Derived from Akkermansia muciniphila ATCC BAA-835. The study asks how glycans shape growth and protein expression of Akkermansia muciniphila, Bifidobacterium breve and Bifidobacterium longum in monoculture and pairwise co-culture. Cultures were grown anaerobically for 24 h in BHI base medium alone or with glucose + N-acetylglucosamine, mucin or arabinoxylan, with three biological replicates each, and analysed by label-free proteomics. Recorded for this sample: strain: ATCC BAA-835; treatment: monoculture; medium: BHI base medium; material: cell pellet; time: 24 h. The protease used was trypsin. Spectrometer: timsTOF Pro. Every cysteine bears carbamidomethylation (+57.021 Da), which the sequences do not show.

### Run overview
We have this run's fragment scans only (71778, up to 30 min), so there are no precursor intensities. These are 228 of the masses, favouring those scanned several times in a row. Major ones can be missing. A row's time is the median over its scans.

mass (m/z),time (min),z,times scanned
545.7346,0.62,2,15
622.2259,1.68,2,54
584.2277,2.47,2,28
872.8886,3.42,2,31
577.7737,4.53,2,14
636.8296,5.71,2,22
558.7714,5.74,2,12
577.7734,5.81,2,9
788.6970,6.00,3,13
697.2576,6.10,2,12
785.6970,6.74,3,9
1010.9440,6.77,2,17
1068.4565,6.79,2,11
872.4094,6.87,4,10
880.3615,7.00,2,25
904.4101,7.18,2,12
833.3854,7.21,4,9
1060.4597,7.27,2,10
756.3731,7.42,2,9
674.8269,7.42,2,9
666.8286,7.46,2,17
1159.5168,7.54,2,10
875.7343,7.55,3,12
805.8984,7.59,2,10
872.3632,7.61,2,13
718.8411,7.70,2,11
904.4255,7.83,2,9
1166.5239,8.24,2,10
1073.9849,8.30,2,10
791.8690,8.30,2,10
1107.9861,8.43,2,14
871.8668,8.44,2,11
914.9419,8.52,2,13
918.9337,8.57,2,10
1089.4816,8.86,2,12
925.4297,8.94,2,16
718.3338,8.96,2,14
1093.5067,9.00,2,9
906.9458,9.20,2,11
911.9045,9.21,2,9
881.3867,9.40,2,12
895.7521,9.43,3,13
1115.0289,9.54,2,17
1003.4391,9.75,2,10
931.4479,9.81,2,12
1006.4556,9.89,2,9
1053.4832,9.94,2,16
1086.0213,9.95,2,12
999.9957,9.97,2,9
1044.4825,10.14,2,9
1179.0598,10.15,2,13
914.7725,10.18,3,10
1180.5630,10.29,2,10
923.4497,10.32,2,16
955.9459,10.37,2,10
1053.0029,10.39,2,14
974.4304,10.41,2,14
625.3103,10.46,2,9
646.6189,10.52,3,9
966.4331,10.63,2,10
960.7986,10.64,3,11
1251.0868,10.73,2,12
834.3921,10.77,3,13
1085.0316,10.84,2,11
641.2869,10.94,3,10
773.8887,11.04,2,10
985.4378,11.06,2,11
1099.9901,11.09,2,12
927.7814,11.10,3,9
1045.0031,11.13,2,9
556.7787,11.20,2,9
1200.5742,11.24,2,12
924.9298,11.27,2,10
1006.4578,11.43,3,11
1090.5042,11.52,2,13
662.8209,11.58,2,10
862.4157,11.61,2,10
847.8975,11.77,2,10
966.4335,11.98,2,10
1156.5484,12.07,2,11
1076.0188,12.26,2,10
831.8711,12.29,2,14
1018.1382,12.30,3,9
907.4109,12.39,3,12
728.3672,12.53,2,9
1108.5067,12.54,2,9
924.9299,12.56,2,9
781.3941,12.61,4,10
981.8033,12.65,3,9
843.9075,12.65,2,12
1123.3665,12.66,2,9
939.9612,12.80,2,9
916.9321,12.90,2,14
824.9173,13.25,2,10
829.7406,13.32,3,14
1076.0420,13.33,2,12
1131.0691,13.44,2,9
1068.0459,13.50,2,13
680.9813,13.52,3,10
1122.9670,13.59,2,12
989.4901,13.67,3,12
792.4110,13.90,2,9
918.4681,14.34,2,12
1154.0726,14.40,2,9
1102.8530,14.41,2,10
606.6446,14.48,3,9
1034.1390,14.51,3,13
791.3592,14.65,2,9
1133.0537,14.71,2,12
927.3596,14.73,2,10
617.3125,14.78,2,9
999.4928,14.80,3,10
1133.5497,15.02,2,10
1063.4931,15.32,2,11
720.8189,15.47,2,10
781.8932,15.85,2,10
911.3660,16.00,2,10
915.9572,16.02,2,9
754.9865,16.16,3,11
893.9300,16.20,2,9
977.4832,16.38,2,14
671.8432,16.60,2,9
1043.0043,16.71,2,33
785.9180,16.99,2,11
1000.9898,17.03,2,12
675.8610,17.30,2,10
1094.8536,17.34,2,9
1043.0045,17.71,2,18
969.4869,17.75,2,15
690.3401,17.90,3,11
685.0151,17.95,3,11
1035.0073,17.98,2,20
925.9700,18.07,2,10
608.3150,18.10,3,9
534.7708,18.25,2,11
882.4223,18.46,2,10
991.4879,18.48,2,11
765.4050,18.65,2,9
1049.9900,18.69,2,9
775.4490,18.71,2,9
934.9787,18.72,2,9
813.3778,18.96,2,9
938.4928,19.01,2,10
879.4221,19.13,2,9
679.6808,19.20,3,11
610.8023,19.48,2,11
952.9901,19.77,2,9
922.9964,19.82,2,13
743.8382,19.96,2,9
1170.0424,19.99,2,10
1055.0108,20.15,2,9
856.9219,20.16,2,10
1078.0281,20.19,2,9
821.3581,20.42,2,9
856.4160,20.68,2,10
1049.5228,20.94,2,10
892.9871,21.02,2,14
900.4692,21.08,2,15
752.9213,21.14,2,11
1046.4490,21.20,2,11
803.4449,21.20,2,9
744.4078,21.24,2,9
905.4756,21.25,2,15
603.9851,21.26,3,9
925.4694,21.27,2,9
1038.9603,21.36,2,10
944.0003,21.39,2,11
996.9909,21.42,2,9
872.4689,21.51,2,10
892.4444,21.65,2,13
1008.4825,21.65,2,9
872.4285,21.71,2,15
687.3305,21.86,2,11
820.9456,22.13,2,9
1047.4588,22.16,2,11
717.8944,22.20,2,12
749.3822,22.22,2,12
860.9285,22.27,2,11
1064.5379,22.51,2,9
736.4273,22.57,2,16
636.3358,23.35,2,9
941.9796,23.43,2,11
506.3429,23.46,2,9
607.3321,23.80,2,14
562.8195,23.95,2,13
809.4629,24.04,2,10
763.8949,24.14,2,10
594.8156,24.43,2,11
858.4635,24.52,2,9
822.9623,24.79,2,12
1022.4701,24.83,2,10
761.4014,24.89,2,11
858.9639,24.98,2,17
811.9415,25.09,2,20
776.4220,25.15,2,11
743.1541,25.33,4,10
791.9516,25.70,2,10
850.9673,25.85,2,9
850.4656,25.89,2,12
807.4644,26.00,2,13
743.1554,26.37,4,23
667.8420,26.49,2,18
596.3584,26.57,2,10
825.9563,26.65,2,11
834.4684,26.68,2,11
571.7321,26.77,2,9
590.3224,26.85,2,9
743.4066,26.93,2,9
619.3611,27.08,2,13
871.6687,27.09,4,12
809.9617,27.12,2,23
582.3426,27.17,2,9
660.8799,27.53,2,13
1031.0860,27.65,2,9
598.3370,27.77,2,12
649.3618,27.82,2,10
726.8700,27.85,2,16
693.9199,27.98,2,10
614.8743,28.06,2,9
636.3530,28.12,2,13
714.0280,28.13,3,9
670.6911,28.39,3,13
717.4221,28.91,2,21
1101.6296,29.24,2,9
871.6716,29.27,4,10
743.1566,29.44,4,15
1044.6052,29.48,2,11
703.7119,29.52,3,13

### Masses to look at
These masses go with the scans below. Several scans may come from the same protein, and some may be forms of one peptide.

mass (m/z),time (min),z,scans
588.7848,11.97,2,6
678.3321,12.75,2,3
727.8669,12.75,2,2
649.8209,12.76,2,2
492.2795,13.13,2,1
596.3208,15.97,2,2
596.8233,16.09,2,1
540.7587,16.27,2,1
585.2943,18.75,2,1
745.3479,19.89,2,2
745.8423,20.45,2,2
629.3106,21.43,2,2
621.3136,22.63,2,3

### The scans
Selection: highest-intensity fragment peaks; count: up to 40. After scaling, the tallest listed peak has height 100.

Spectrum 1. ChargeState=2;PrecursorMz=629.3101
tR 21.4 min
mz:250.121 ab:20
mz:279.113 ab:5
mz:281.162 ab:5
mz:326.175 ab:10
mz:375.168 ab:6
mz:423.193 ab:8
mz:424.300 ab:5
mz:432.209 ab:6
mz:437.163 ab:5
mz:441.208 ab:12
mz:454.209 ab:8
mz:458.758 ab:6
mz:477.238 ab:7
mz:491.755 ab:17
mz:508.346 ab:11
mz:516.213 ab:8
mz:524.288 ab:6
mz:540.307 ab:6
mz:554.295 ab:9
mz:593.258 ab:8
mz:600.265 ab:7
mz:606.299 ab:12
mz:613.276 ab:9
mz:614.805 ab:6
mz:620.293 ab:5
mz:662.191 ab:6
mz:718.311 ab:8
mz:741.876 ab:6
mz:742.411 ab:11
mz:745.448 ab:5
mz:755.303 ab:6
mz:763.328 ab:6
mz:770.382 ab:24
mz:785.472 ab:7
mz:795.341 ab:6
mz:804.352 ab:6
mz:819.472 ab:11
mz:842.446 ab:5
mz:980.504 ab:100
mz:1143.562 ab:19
Candidates, best first:
  NYPLSELFM[Oxidation]K (very strong, 99%)
Source protein: MotA/TolQ/ExbB proton channel (Amuc_1238, B2URH8)
Identified fragments: 980.504 y8, 770.382 y6, 250.121 a2, 1143.562 y9, 441.208 y3, 554.295 y4, 375.168 b3, 620.293 precursor-H2O^2

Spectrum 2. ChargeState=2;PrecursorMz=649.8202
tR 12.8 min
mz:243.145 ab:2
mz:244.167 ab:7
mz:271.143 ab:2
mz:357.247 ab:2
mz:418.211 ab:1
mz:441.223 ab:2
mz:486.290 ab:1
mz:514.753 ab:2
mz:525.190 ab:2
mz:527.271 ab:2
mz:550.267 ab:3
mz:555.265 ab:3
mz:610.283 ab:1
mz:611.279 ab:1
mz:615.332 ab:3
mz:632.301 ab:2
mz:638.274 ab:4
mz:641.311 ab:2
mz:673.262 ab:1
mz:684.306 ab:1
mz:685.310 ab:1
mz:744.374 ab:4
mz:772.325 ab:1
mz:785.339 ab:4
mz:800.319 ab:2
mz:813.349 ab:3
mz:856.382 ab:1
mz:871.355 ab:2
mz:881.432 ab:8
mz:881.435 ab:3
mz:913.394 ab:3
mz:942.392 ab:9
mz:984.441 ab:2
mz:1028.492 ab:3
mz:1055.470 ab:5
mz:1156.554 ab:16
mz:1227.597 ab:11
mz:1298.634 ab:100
Candidates, best first:
  AAGAFHEEELPK (very strong, 99%)
Source protein: MotA/TolQ/ExbB proton channel (Amuc_1238, B2URH8)
Identified fragments: 1298.634 precursor, 1156.554 y10, 1227.597 y11, 942.392 b9, 244.167 y2, 1055.470 b10, 744.374 y6, 813.349 b8, 881.435 y7, 550.267 y9^2, 555.265 b6, 1028.492 y8, 615.332 y5, 243.145 a4, 357.247 y3, 641.311 precursor-NH3^2, 525.190 HEEE internal, 514.753 y8^2, 527.271 a6, 441.223 y7^2, 271.143 b4, 486.290 y4, 684.306 b7, 418.211 b5

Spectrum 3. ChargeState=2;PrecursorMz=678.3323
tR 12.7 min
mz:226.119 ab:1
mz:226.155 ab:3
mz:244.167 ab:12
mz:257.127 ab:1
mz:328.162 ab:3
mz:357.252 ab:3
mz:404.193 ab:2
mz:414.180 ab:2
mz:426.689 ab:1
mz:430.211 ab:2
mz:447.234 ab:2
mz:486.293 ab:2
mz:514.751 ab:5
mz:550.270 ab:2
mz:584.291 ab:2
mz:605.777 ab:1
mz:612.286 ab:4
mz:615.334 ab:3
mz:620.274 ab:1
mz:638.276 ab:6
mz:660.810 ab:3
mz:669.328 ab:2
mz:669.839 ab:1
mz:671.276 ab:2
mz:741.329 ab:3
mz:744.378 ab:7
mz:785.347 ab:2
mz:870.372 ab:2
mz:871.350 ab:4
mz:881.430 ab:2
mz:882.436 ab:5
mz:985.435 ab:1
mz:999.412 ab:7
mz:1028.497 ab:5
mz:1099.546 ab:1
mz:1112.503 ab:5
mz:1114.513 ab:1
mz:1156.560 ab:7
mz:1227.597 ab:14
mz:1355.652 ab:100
Against scan 2, the neutral mass is about 57.02 Da heavier. Shared peaks include scan 2's y5, y6, y7, y8, y8^2, y9^2, y10 and y11. Shifted by that mass: that scan's b4 to 328.162 (b5 here), b6 to 612.286 (b7 here), b7 to 741.329 (b8 here), b8 to 870.372 (b9 here), b9 to 999.412 (b10 here).
Candidates, best first:
  GAAGAFHEEELPK (very strong, 99%)
Source protein: MotA/TolQ/ExbB proton channel (Amuc_1238, B2URH8)
Identified fragments: 1355.652 precursor, 1227.597 y11, 244.167 y2, 1156.560 y10, 999.412 b10, 744.378 y6, 514.751 y8^2, 1112.503 b11, 1028.497 y8, 612.286 b7, 328.162 b5, 741.329 b8, 357.252 y3, 226.155 y2-H2O, 615.334 y5, 881.430 y7, 584.291 a7, 550.270 y9^2, 669.328 precursor-H2O^2, 870.372 b9, 486.293 y4, 426.689 b9-H2O^2, 1099.546 y9, 257.127 b4

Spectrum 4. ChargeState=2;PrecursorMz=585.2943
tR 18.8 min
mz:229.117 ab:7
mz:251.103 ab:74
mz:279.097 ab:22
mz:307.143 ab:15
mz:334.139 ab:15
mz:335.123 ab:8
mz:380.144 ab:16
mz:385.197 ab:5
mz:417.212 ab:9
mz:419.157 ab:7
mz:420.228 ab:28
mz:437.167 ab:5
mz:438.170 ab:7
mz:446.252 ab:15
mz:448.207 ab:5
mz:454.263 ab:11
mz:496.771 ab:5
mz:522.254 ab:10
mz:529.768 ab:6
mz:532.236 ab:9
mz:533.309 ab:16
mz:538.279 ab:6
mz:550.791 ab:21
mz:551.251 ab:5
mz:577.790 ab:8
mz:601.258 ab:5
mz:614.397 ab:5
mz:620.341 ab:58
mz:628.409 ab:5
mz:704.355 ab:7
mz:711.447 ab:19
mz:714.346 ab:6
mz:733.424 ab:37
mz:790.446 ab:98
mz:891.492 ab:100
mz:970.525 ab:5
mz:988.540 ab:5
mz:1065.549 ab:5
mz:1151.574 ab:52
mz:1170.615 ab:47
Candidates, best first:
  DYTGLSILCK (very strong, 99%)
Source protein: MotA/TolQ/ExbB proton channel (Amuc_1238, B2URH8)
Identified fragments: 891.492 y8, 790.446 y7, 251.103 a2, 620.341 y5, 733.424 y6, 420.228 y3, 279.097 b2, 380.144 b3, 533.309 y4, 307.143 y2, 446.252 y8^2, 532.236 b5-H2O, 419.157 b4-H2O, 437.167 b4

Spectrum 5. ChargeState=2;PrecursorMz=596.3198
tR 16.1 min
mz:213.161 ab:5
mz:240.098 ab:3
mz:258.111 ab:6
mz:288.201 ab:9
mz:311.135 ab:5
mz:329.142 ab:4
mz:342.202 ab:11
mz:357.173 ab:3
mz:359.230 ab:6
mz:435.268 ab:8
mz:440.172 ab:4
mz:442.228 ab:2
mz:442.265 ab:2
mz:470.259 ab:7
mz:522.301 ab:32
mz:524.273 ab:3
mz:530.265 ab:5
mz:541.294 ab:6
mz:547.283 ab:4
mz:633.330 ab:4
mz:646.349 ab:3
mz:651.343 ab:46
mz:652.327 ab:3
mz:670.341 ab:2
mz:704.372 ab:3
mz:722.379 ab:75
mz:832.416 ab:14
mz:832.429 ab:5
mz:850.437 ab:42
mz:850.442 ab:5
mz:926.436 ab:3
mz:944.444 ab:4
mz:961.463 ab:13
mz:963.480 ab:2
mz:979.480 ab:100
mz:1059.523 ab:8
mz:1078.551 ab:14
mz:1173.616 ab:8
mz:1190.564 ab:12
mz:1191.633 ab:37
Candidates, best first:
  LVEQAESFIR (very strong, 99%)
Source protein: MotA/TolQ/ExbB proton channel (Amuc_1238, B2URH8)
Identified fragments: 979.480 y8, 722.379 y6, 651.343 y5, 1191.633 precursor, 522.301 y4, 1078.551 y9, 961.463 y8-H2O, 342.202 b3, 288.201 y2, 435.268 y3, 470.259 b4, 541.294 b5, 832.429 y7-H2O, 850.442 y7, 213.161 b2, 311.135 EQA-H2O internal, 633.330 y5-H2O, 329.142 EQA internal, 704.372 y6-H2O, 652.327 b6-H2O, 357.173 VEQ internal, 524.273 b5-NH3, 670.341 b6, 442.265 a4

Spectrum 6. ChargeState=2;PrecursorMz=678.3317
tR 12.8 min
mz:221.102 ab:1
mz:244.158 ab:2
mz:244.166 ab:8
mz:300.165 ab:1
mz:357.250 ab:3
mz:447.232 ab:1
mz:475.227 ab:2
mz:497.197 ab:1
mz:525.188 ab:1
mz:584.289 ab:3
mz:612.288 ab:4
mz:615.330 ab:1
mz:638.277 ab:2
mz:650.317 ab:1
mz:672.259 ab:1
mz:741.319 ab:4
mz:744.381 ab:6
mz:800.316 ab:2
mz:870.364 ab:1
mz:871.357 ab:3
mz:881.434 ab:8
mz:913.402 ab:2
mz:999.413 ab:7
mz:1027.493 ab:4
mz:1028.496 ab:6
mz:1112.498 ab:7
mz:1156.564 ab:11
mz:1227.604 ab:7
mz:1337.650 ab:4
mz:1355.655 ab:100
Same precursor as scan 3 and at about the same time. The peaks in common include scan 3's y2, y3, y5, y6, y7, y8, y10 and y11.
Candidates, best first:
  GAAGAFHEEELPK (very strong, 99%)
Source protein: MotA/TolQ/ExbB proton channel (Amuc_1238, B2URH8)
Identified fragments: 1355.655 precursor, 1156.564 y10, 881.434 y7, 244.166 y2, 1227.604 y11, 999.413 b10, 1112.498 b11, 1028.496 y8, 744.381 y6, 741.319 b8, 612.288 b7, 584.289 a7, 357.250 y3, 475.227 b6, 870.364 b9, 615.330 y5, 447.232 a6

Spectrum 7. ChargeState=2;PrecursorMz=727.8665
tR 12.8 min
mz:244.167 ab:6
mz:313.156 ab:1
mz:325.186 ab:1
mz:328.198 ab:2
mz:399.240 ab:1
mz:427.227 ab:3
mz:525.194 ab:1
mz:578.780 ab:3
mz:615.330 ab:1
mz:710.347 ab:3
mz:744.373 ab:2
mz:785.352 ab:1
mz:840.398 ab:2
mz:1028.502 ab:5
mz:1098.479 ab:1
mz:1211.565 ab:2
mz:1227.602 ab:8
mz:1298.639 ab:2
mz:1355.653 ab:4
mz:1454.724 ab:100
Relative to scan 3, this peptide measures about 99.07 Da heavier. Shared peaks include scan 3's y2, y5, y6, y8 and y11. Moved by the same mass: scan 3's b5 to 427.227 (b6 here), b8 to 840.398 (b9 here), b10 to 1098.479 (b11 here), b11 to 1211.565 (b12 here).
Candidates, best first:
  VGAAGAFHEEELPK (very strong, 99%)
Source protein: MotA/TolQ/ExbB proton channel (Amuc_1238, B2URH8)
Identified fragments: 1454.724 precursor, 1227.602 y11, 244.167 y2, 1028.502 y8, 1355.653 y13, 578.780 y10^2, 427.227 b6, 744.373 y6, 1298.639 y12, 1211.565 b12, 840.398 b9, 1098.479 b11, 615.330 y5, 525.194 HEEE internal

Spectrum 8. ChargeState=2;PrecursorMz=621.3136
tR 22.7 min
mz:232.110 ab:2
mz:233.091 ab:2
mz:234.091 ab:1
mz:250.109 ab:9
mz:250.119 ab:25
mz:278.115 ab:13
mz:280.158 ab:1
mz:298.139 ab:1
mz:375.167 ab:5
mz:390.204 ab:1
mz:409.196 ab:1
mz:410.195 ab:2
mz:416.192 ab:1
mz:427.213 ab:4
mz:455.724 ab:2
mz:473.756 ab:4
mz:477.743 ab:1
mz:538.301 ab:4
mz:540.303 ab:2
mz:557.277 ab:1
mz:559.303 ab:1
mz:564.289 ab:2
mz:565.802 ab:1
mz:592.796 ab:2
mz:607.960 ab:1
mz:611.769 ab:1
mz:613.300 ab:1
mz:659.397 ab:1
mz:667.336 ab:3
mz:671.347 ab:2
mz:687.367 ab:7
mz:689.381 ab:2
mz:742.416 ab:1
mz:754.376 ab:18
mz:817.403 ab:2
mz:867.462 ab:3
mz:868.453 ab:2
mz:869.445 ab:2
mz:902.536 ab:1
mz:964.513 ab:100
Relative to scan 1, the neutral mass is about 15.99 Da lighter. The peaks in common include that scan's b3. Moved by the same mass: scan 1's y4 to 538.301, y6 to 754.376, y8 to 964.513.
Candidates, best first:
  NYPLSELFMK (very strong, 99%)
Source protein: MotA/TolQ/ExbB proton channel (Amuc_1238, B2URH8)
Identified fragments: 964.513 y8, 250.119 a2, 754.376 y6, 278.115 b2, 687.367 PLSELF internal, 375.167 b3, 427.213 PLSE internal, 538.301 y4, 473.756 y8-H2O^2, 667.336 y5, 867.462 y7, 540.303 PLSEL internal, 564.289 y9^2, 817.403 b7, 557.277 b5-H2O

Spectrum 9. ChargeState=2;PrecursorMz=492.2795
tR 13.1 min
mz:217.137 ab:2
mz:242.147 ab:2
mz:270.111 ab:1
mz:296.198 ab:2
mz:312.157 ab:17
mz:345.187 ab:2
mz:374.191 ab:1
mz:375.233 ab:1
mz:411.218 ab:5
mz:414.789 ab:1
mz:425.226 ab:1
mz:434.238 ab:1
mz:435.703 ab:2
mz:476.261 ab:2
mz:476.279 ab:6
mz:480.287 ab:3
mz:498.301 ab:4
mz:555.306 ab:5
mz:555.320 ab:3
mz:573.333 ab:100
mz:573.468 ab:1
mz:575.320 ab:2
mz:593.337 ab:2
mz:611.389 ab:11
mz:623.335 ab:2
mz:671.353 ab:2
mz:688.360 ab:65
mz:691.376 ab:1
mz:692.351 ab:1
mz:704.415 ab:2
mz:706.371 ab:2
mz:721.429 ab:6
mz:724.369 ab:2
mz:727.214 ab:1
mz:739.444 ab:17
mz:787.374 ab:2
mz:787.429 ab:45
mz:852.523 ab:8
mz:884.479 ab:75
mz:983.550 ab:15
Candidates, best first:
  VPVDPTSLR (very strong, 99%)
Source protein: MotA/TolQ/ExbB proton channel (Amuc_1238, B2URH8)
Identified fragments: 573.333 y5, 884.479 y8, 688.360 y6, 787.429 y7, 312.157 PVD internal, 983.550 precursor, 476.279 y4, 411.218 b4, 555.320 y5-H2O, 296.198 b3, 375.233 y3

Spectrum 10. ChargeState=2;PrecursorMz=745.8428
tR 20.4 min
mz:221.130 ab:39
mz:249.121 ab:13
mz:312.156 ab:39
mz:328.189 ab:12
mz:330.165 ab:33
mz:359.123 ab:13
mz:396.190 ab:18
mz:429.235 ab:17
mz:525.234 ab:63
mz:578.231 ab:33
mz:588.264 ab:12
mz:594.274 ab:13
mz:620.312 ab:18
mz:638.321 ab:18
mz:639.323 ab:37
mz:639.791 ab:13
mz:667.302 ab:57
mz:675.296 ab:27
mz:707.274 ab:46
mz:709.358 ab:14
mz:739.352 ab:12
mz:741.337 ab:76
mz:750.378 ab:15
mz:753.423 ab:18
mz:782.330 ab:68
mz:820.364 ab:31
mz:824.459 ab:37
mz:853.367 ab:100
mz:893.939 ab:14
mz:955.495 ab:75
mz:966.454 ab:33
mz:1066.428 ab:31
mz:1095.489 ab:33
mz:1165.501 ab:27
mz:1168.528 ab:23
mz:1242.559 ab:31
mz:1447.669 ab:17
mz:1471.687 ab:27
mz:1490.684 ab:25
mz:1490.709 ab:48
Candidates, best first:
  TFFEIAN[Deamidated]GDFSGGK (strong, 90%)
Source protein: MotA/TolQ/ExbB proton channel (Amuc_1238, B2URH8)
Identified fragments: 853.367 y9, 782.330 y8, 525.234 b4, 667.302 y7, 221.130 a2, 966.454 y10, 1095.489 y11, 1242.559 y12, 1490.684 precursor, 638.321 b5, 396.190 b3, 620.312 b5-H2O, 709.358 b6, 249.121 b2

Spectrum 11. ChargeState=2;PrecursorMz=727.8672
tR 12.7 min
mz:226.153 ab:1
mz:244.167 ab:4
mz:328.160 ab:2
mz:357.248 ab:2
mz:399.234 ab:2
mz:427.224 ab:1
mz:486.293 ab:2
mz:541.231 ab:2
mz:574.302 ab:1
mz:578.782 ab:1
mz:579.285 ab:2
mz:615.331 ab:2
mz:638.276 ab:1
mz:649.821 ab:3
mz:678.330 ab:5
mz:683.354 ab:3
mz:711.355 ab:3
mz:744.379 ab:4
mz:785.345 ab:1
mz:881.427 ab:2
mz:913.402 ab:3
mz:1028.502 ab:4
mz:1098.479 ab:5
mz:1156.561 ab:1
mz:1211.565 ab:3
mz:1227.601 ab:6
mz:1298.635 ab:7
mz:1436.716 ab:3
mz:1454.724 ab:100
Same precursor as scan 7 and at about the same time. The peaks in common include that scan's b12, y2, y5, y6, y8, y10^2, y11 and y12.
Candidates, best first:
  VGAAGAFHEEELPK (very strong, 99%)
Source protein: MotA/TolQ/ExbB proton channel (Amuc_1238, B2URH8)
Identified fragments: 1454.724 precursor, 1298.635 y12, 1227.601 y11, 678.330 y13^2, 1098.479 b11, 744.379 y6, 244.167 y2, 1028.502 y8, 1211.565 b12, 711.355 b8, 649.821 y12^2, 881.427 y7, 357.248 y3, 399.234 a6, 615.331 y5, 579.285 y10^2 isotope, 486.293 y4, 578.782 y10^2, 1156.561 y10, 427.224 b6, 226.153 y2-H2O, 574.302 b7

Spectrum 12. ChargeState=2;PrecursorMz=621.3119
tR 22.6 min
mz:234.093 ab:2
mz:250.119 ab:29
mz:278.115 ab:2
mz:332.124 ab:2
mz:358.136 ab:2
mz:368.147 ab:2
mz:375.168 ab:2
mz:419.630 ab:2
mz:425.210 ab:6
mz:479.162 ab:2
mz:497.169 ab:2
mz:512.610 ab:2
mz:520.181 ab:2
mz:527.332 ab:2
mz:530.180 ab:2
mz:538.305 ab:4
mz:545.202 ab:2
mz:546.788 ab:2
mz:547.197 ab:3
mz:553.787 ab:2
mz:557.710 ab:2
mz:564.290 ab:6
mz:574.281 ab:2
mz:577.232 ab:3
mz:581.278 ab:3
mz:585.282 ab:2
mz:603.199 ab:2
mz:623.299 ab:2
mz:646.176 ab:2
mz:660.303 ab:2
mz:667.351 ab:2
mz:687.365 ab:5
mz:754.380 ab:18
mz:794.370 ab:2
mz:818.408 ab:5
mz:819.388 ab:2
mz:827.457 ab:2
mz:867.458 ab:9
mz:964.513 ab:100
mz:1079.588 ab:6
The same precursor as scan 8 and at about the same time. The peaks in common include that scan's b2, b3, y4, y5, y6, y7, y8 and y9^2.
Candidates, best first:
  NYPLSELFMK (very strong, 99%)
Source protein: MotA/TolQ/ExbB proton channel (Amuc_1238, B2URH8)
Identified fragments: 964.513 y8, 250.119 a2, 754.380 y6, 867.458 y7, 564.290 y9^2, 538.305 y4, 375.168 b3, 278.115 b2, 358.136 b3-NH3, 667.351 y5

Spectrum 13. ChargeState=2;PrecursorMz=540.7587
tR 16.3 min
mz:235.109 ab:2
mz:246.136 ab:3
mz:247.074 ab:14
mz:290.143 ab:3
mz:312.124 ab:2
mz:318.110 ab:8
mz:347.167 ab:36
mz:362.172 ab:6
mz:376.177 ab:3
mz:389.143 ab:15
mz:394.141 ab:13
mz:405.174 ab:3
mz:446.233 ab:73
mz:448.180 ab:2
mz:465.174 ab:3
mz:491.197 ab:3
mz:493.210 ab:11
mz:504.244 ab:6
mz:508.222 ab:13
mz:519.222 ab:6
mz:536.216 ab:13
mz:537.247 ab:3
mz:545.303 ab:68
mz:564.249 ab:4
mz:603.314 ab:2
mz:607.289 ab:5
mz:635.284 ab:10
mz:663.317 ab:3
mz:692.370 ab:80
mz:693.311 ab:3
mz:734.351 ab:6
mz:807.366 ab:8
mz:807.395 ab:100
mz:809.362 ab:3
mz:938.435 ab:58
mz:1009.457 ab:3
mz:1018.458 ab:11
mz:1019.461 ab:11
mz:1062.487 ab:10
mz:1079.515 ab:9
Candidates, best first:
  AAMDFVVGDR (very strong, 99%)
Source protein: MotA/TolQ/ExbB proton channel (Amuc_1238, B2URH8)
Identified fragments: 807.395 y7, 692.370 y6, 446.233 y4, 545.303 y5, 938.435 y8, 347.167 y3, 389.143 b4, 247.074 MD internal, 508.222 a5, 394.141 MDF internal, 536.216 b5, 493.210 MDFV internal, 635.284 b6, 318.110 AMD internal, 734.351 b7, 362.172 DFV internal, 607.289 a6, 290.143 y2

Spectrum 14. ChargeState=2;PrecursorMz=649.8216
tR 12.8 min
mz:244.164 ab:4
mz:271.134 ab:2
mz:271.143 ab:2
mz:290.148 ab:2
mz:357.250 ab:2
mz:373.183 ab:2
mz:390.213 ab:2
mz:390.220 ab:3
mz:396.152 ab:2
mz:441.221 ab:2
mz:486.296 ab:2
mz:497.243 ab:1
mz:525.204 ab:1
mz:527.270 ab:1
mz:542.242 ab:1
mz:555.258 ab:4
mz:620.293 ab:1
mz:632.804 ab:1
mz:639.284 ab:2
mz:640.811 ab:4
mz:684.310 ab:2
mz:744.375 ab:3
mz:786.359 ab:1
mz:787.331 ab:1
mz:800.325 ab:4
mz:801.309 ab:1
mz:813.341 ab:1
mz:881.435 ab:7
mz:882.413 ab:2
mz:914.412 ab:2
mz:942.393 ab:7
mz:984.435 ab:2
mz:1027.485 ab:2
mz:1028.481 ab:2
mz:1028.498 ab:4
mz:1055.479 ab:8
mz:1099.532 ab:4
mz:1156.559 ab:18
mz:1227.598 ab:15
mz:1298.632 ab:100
The same precursor as scan 2 and at about the same time. Recurring here: that scan's y3, y4, y6, y7, y7^2, y8, y10 and y11.
Candidates, best first:
  AAGAFHEEELPK (very strong, 99%)
Source protein: MotA/TolQ/ExbB proton channel (Amuc_1238, B2URH8)
Identified fragments: 1298.632 precursor, 1156.559 y10, 1227.598 y11, 1055.479 b10, 942.393 b9, 881.435 y7, 1028.498 y8, 640.811 precursor-H2O^2, 244.164 y2, 1099.532 y9, 555.258 b6, 744.375 y6, 486.296 y4, 357.250 y3, 271.143 b4, 684.310 b7, 396.152 HEE internal, 1027.485 a10, 441.221 y7^2, 527.270 a6, 813.341 b8

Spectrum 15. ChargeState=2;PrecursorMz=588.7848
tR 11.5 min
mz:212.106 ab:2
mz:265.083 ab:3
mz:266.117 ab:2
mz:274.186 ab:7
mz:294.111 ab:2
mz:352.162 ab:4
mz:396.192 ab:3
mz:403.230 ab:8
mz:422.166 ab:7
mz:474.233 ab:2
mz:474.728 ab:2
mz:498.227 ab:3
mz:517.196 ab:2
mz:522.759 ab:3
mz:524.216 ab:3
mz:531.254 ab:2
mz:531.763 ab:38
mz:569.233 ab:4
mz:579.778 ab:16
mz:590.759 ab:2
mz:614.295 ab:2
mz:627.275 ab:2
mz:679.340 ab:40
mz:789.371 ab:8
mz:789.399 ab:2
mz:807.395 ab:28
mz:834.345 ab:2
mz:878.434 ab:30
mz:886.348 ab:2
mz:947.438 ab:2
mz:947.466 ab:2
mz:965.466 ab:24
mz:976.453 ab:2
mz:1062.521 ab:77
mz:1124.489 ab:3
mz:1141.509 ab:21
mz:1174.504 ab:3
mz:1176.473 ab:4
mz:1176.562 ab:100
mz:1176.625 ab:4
Candidates, best first:
  NPSAQFEEVR (very strong, 99%)
Source protein: MotA/TolQ/ExbB proton channel (Amuc_1238, B2URH8)
Identified fragments: 1176.562 precursor, 1062.521 y9, 679.340 y5, 531.763 y9^2, 878.434 y7, 807.395 y6, 965.466 y8, 579.778 precursor-H2O^2, 403.230 y3, 274.186 y2, 352.162 b4-H2O, 522.759 y9-H2O^2, 498.227 b5, 886.348 b8-NH3, 212.106 b2, 474.728 y8-NH3^2, 474.233 y8-H2O^2, 947.466 y8-H2O, 531.254 PSAQF internal

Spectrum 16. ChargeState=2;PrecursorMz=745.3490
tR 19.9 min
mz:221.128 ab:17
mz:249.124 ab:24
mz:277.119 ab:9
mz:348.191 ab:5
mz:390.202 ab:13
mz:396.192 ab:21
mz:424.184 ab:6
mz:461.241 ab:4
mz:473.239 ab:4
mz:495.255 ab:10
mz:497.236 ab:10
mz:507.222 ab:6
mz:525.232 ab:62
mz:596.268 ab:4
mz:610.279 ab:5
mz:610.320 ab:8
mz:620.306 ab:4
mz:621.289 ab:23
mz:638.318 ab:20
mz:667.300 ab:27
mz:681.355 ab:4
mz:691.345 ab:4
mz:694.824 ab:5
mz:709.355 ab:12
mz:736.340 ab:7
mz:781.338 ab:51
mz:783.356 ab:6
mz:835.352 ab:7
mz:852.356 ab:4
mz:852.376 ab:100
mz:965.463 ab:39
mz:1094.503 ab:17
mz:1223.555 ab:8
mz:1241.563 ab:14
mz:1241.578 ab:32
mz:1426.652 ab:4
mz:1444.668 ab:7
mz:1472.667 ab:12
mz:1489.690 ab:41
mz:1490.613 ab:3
Compared with scan 10, this peptide measures about 0.99 Da lighter. Shared peaks include scan 10's b2, b3, b4, b5, b6 and y7. Shifted by that mass: that scan's y8 to 781.338, y9 to 852.376, y10 to 965.463, y11 to 1094.503, y12 to 1241.578.
Candidates, best first:
  TFFEIANGDFSGGK (very strong, 99%)
Source protein: MotA/TolQ/ExbB proton channel (Amuc_1238, B2URH8)
Identified fragments: 852.376 y9, 525.232 b4, 781.338 y8, 1489.690 precursor, 965.463 y10, 1241.578 y12, 667.300 y7, 249.124 b2, 621.289 y12^2, 396.192 b3, 638.318 b5, 221.128 a2, 1094.503 y11, 390.202 FEI internal, 709.355 b6, 495.255 y5, 497.236 a4, 277.119 FE internal, 1223.555 y12-H2O, 610.320 a5, 835.352 y9-NH3, 736.340 precursor-H2O^2, 507.222 b4-H2O, 424.184 FFE internal, 610.279 y6, 694.824 y13^2, 348.191 y4, 681.355 a6, 691.345 b6-H2O, 620.306 b5-H2O

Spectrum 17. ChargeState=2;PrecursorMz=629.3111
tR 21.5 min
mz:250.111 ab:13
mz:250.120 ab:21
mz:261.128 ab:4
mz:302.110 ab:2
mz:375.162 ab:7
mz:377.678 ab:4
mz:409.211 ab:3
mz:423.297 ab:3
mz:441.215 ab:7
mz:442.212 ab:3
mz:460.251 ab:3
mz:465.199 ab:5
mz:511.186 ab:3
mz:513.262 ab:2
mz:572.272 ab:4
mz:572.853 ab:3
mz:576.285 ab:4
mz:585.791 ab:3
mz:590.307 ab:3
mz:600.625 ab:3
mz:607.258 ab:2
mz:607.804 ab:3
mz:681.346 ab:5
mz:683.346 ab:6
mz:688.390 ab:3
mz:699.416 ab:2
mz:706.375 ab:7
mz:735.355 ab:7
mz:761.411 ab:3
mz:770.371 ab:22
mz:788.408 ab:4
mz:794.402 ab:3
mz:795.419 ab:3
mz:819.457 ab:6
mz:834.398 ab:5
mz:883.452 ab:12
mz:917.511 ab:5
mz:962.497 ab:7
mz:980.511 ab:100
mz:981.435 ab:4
The same precursor as scan 1 and at about the same time. Shared peaks include that scan's b3, y3, y6 and y8.
Candidates, best first:
  NYPLSELFM[Oxidation]K (very strong, 99%)
Source protein: MotA/TolQ/ExbB proton channel (Amuc_1238, B2URH8)
Identified fragments: 980.511 y8, 770.371 y6, 250.120 a2, 883.452 y7, 375.162 b3, 962.497 y8-H2O, 706.375 y6-CH4SO, 441.215 y3, 819.457 y7-CH4SO, 683.346 y5

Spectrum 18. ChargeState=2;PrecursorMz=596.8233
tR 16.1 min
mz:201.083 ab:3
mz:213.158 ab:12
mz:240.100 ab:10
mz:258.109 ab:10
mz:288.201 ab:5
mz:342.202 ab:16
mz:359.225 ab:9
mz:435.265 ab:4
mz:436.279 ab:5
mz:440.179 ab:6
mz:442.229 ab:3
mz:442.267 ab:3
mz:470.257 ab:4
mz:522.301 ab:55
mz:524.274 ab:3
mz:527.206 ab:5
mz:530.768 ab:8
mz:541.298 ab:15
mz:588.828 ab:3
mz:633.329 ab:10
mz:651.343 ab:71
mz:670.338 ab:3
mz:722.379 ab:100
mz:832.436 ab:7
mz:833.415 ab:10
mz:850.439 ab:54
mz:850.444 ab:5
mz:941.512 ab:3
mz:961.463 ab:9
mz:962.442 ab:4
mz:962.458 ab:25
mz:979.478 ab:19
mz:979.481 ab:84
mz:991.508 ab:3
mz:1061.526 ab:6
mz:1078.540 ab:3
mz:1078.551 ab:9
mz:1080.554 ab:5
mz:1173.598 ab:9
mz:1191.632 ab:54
Candidates, best first:
  LVEQAESFIR selected as M+1 (very strong, 99%)
Source protein: MotA/TolQ/ExbB proton channel (Amuc_1238, B2URH8)
Identified fragments: 722.379 y6, 979.481 y8, 651.343 y5, 522.301 y4, 1191.632 precursor, 962.458 y8-NH3, 342.202 b3, 541.298 b5, 213.158 b2, 633.329 y5-H2O, 258.109 EQ internal, 833.415 y7-NH3, 1078.551 y9, 961.463 y8-H2O, 530.768 y9-H2O^2, 832.436 y7-H2O, 1061.526 y9-NH3, 850.444 y7, 288.201 y2, 470.257 b4, 435.265 y3, 524.274 b5-NH3, 442.267 a4, 670.338 b6

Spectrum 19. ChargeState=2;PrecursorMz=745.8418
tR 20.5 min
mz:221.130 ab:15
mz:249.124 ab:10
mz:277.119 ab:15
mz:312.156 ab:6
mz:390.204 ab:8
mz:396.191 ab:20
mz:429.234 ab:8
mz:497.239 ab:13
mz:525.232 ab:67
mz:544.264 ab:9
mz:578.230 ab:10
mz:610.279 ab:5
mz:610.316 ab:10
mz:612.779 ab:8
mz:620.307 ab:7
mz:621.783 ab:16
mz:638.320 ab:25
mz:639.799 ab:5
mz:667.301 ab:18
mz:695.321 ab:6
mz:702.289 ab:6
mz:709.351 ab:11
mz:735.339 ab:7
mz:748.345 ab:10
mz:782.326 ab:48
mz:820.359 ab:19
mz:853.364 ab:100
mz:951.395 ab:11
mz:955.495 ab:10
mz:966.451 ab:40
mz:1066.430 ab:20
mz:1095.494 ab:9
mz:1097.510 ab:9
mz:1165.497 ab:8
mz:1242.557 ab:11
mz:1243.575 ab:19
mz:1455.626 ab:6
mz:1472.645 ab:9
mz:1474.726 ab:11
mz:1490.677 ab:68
The same precursor as scan 10 and at about the same time. The peaks in common include scan 10's b5, b6, y7, y8, y9, y10, y11 and y12.
Candidates, best first:
  TFFEIAN[Deamidated]GDFSGGK (very strong, 99%)
Source protein: MotA/TolQ/ExbB proton channel (Amuc_1238, B2URH8)
Identified fragments: 853.364 y9, 1490.677 precursor, 525.232 b4, 782.326 y8, 966.451 y10, 638.320 b5, 396.191 b3, 667.301 y7, 621.783 y12^2, 277.119 FE internal, 221.130 a2, 497.239 a4, 1242.557 y12, 709.351 b6, 249.124 b2, 610.316 a5, 1095.494 y11, 612.779 y12-H2O^2, 620.307 b5-H2O, 695.321 y13^2, 610.279 y6

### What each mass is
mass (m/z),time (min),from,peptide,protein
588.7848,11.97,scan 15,NPSAQFEEVR,MotA/TolQ/ExbB proton channel (B2URH8)
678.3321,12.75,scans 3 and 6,GAAGAFHEEELPK,MotA/TolQ/ExbB proton channel (B2URH8)
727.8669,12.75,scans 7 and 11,VGAAGAFHEEELPK,MotA/TolQ/ExbB proton channel (B2URH8)
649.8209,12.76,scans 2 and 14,AAGAFHEEELPK,MotA/TolQ/ExbB proton channel (B2URH8)
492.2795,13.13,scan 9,VPVDPTSLR,MotA/TolQ/ExbB proton channel (B2URH8)
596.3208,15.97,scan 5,LVEQAESFIR,MotA/TolQ/ExbB proton channel (B2URH8)
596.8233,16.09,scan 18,LVEQAESFIR selected as M+1,MotA/TolQ/ExbB proton channel (B2URH8)
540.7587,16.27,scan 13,AAMDFVVGDR,MotA/TolQ/ExbB proton channel (B2URH8)
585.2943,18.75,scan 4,DYTGLSILCK,MotA/TolQ/ExbB proton channel (B2URH8)
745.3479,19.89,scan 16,TFFEIANGDFSGGK,MotA/TolQ/ExbB proton channel (B2URH8)
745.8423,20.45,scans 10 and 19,TFFEIAN[Deamidated]GDFSGGK,MotA/TolQ/ExbB proton channel (B2URH8)
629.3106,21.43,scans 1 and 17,NYPLSELFM[Oxidation]K,MotA/TolQ/ExbB proton channel (B2URH8)
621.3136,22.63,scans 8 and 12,NYPLSELFMK,MotA/TolQ/ExbB proton channel (B2URH8)

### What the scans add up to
- Scans 1, 2, 3, 4, 5, 6, 7, 8, 9, 10, 11, 12, 13, 14, 15, 16, 17, 18 and 19: 10 peptides of MotA/TolQ/ExbB proton channel (Amuc_1238, B2URH8). These scans cover residues 11-30, 66-75, 78-87, 107-116, 159-172 and 236-258 of its 263 residues.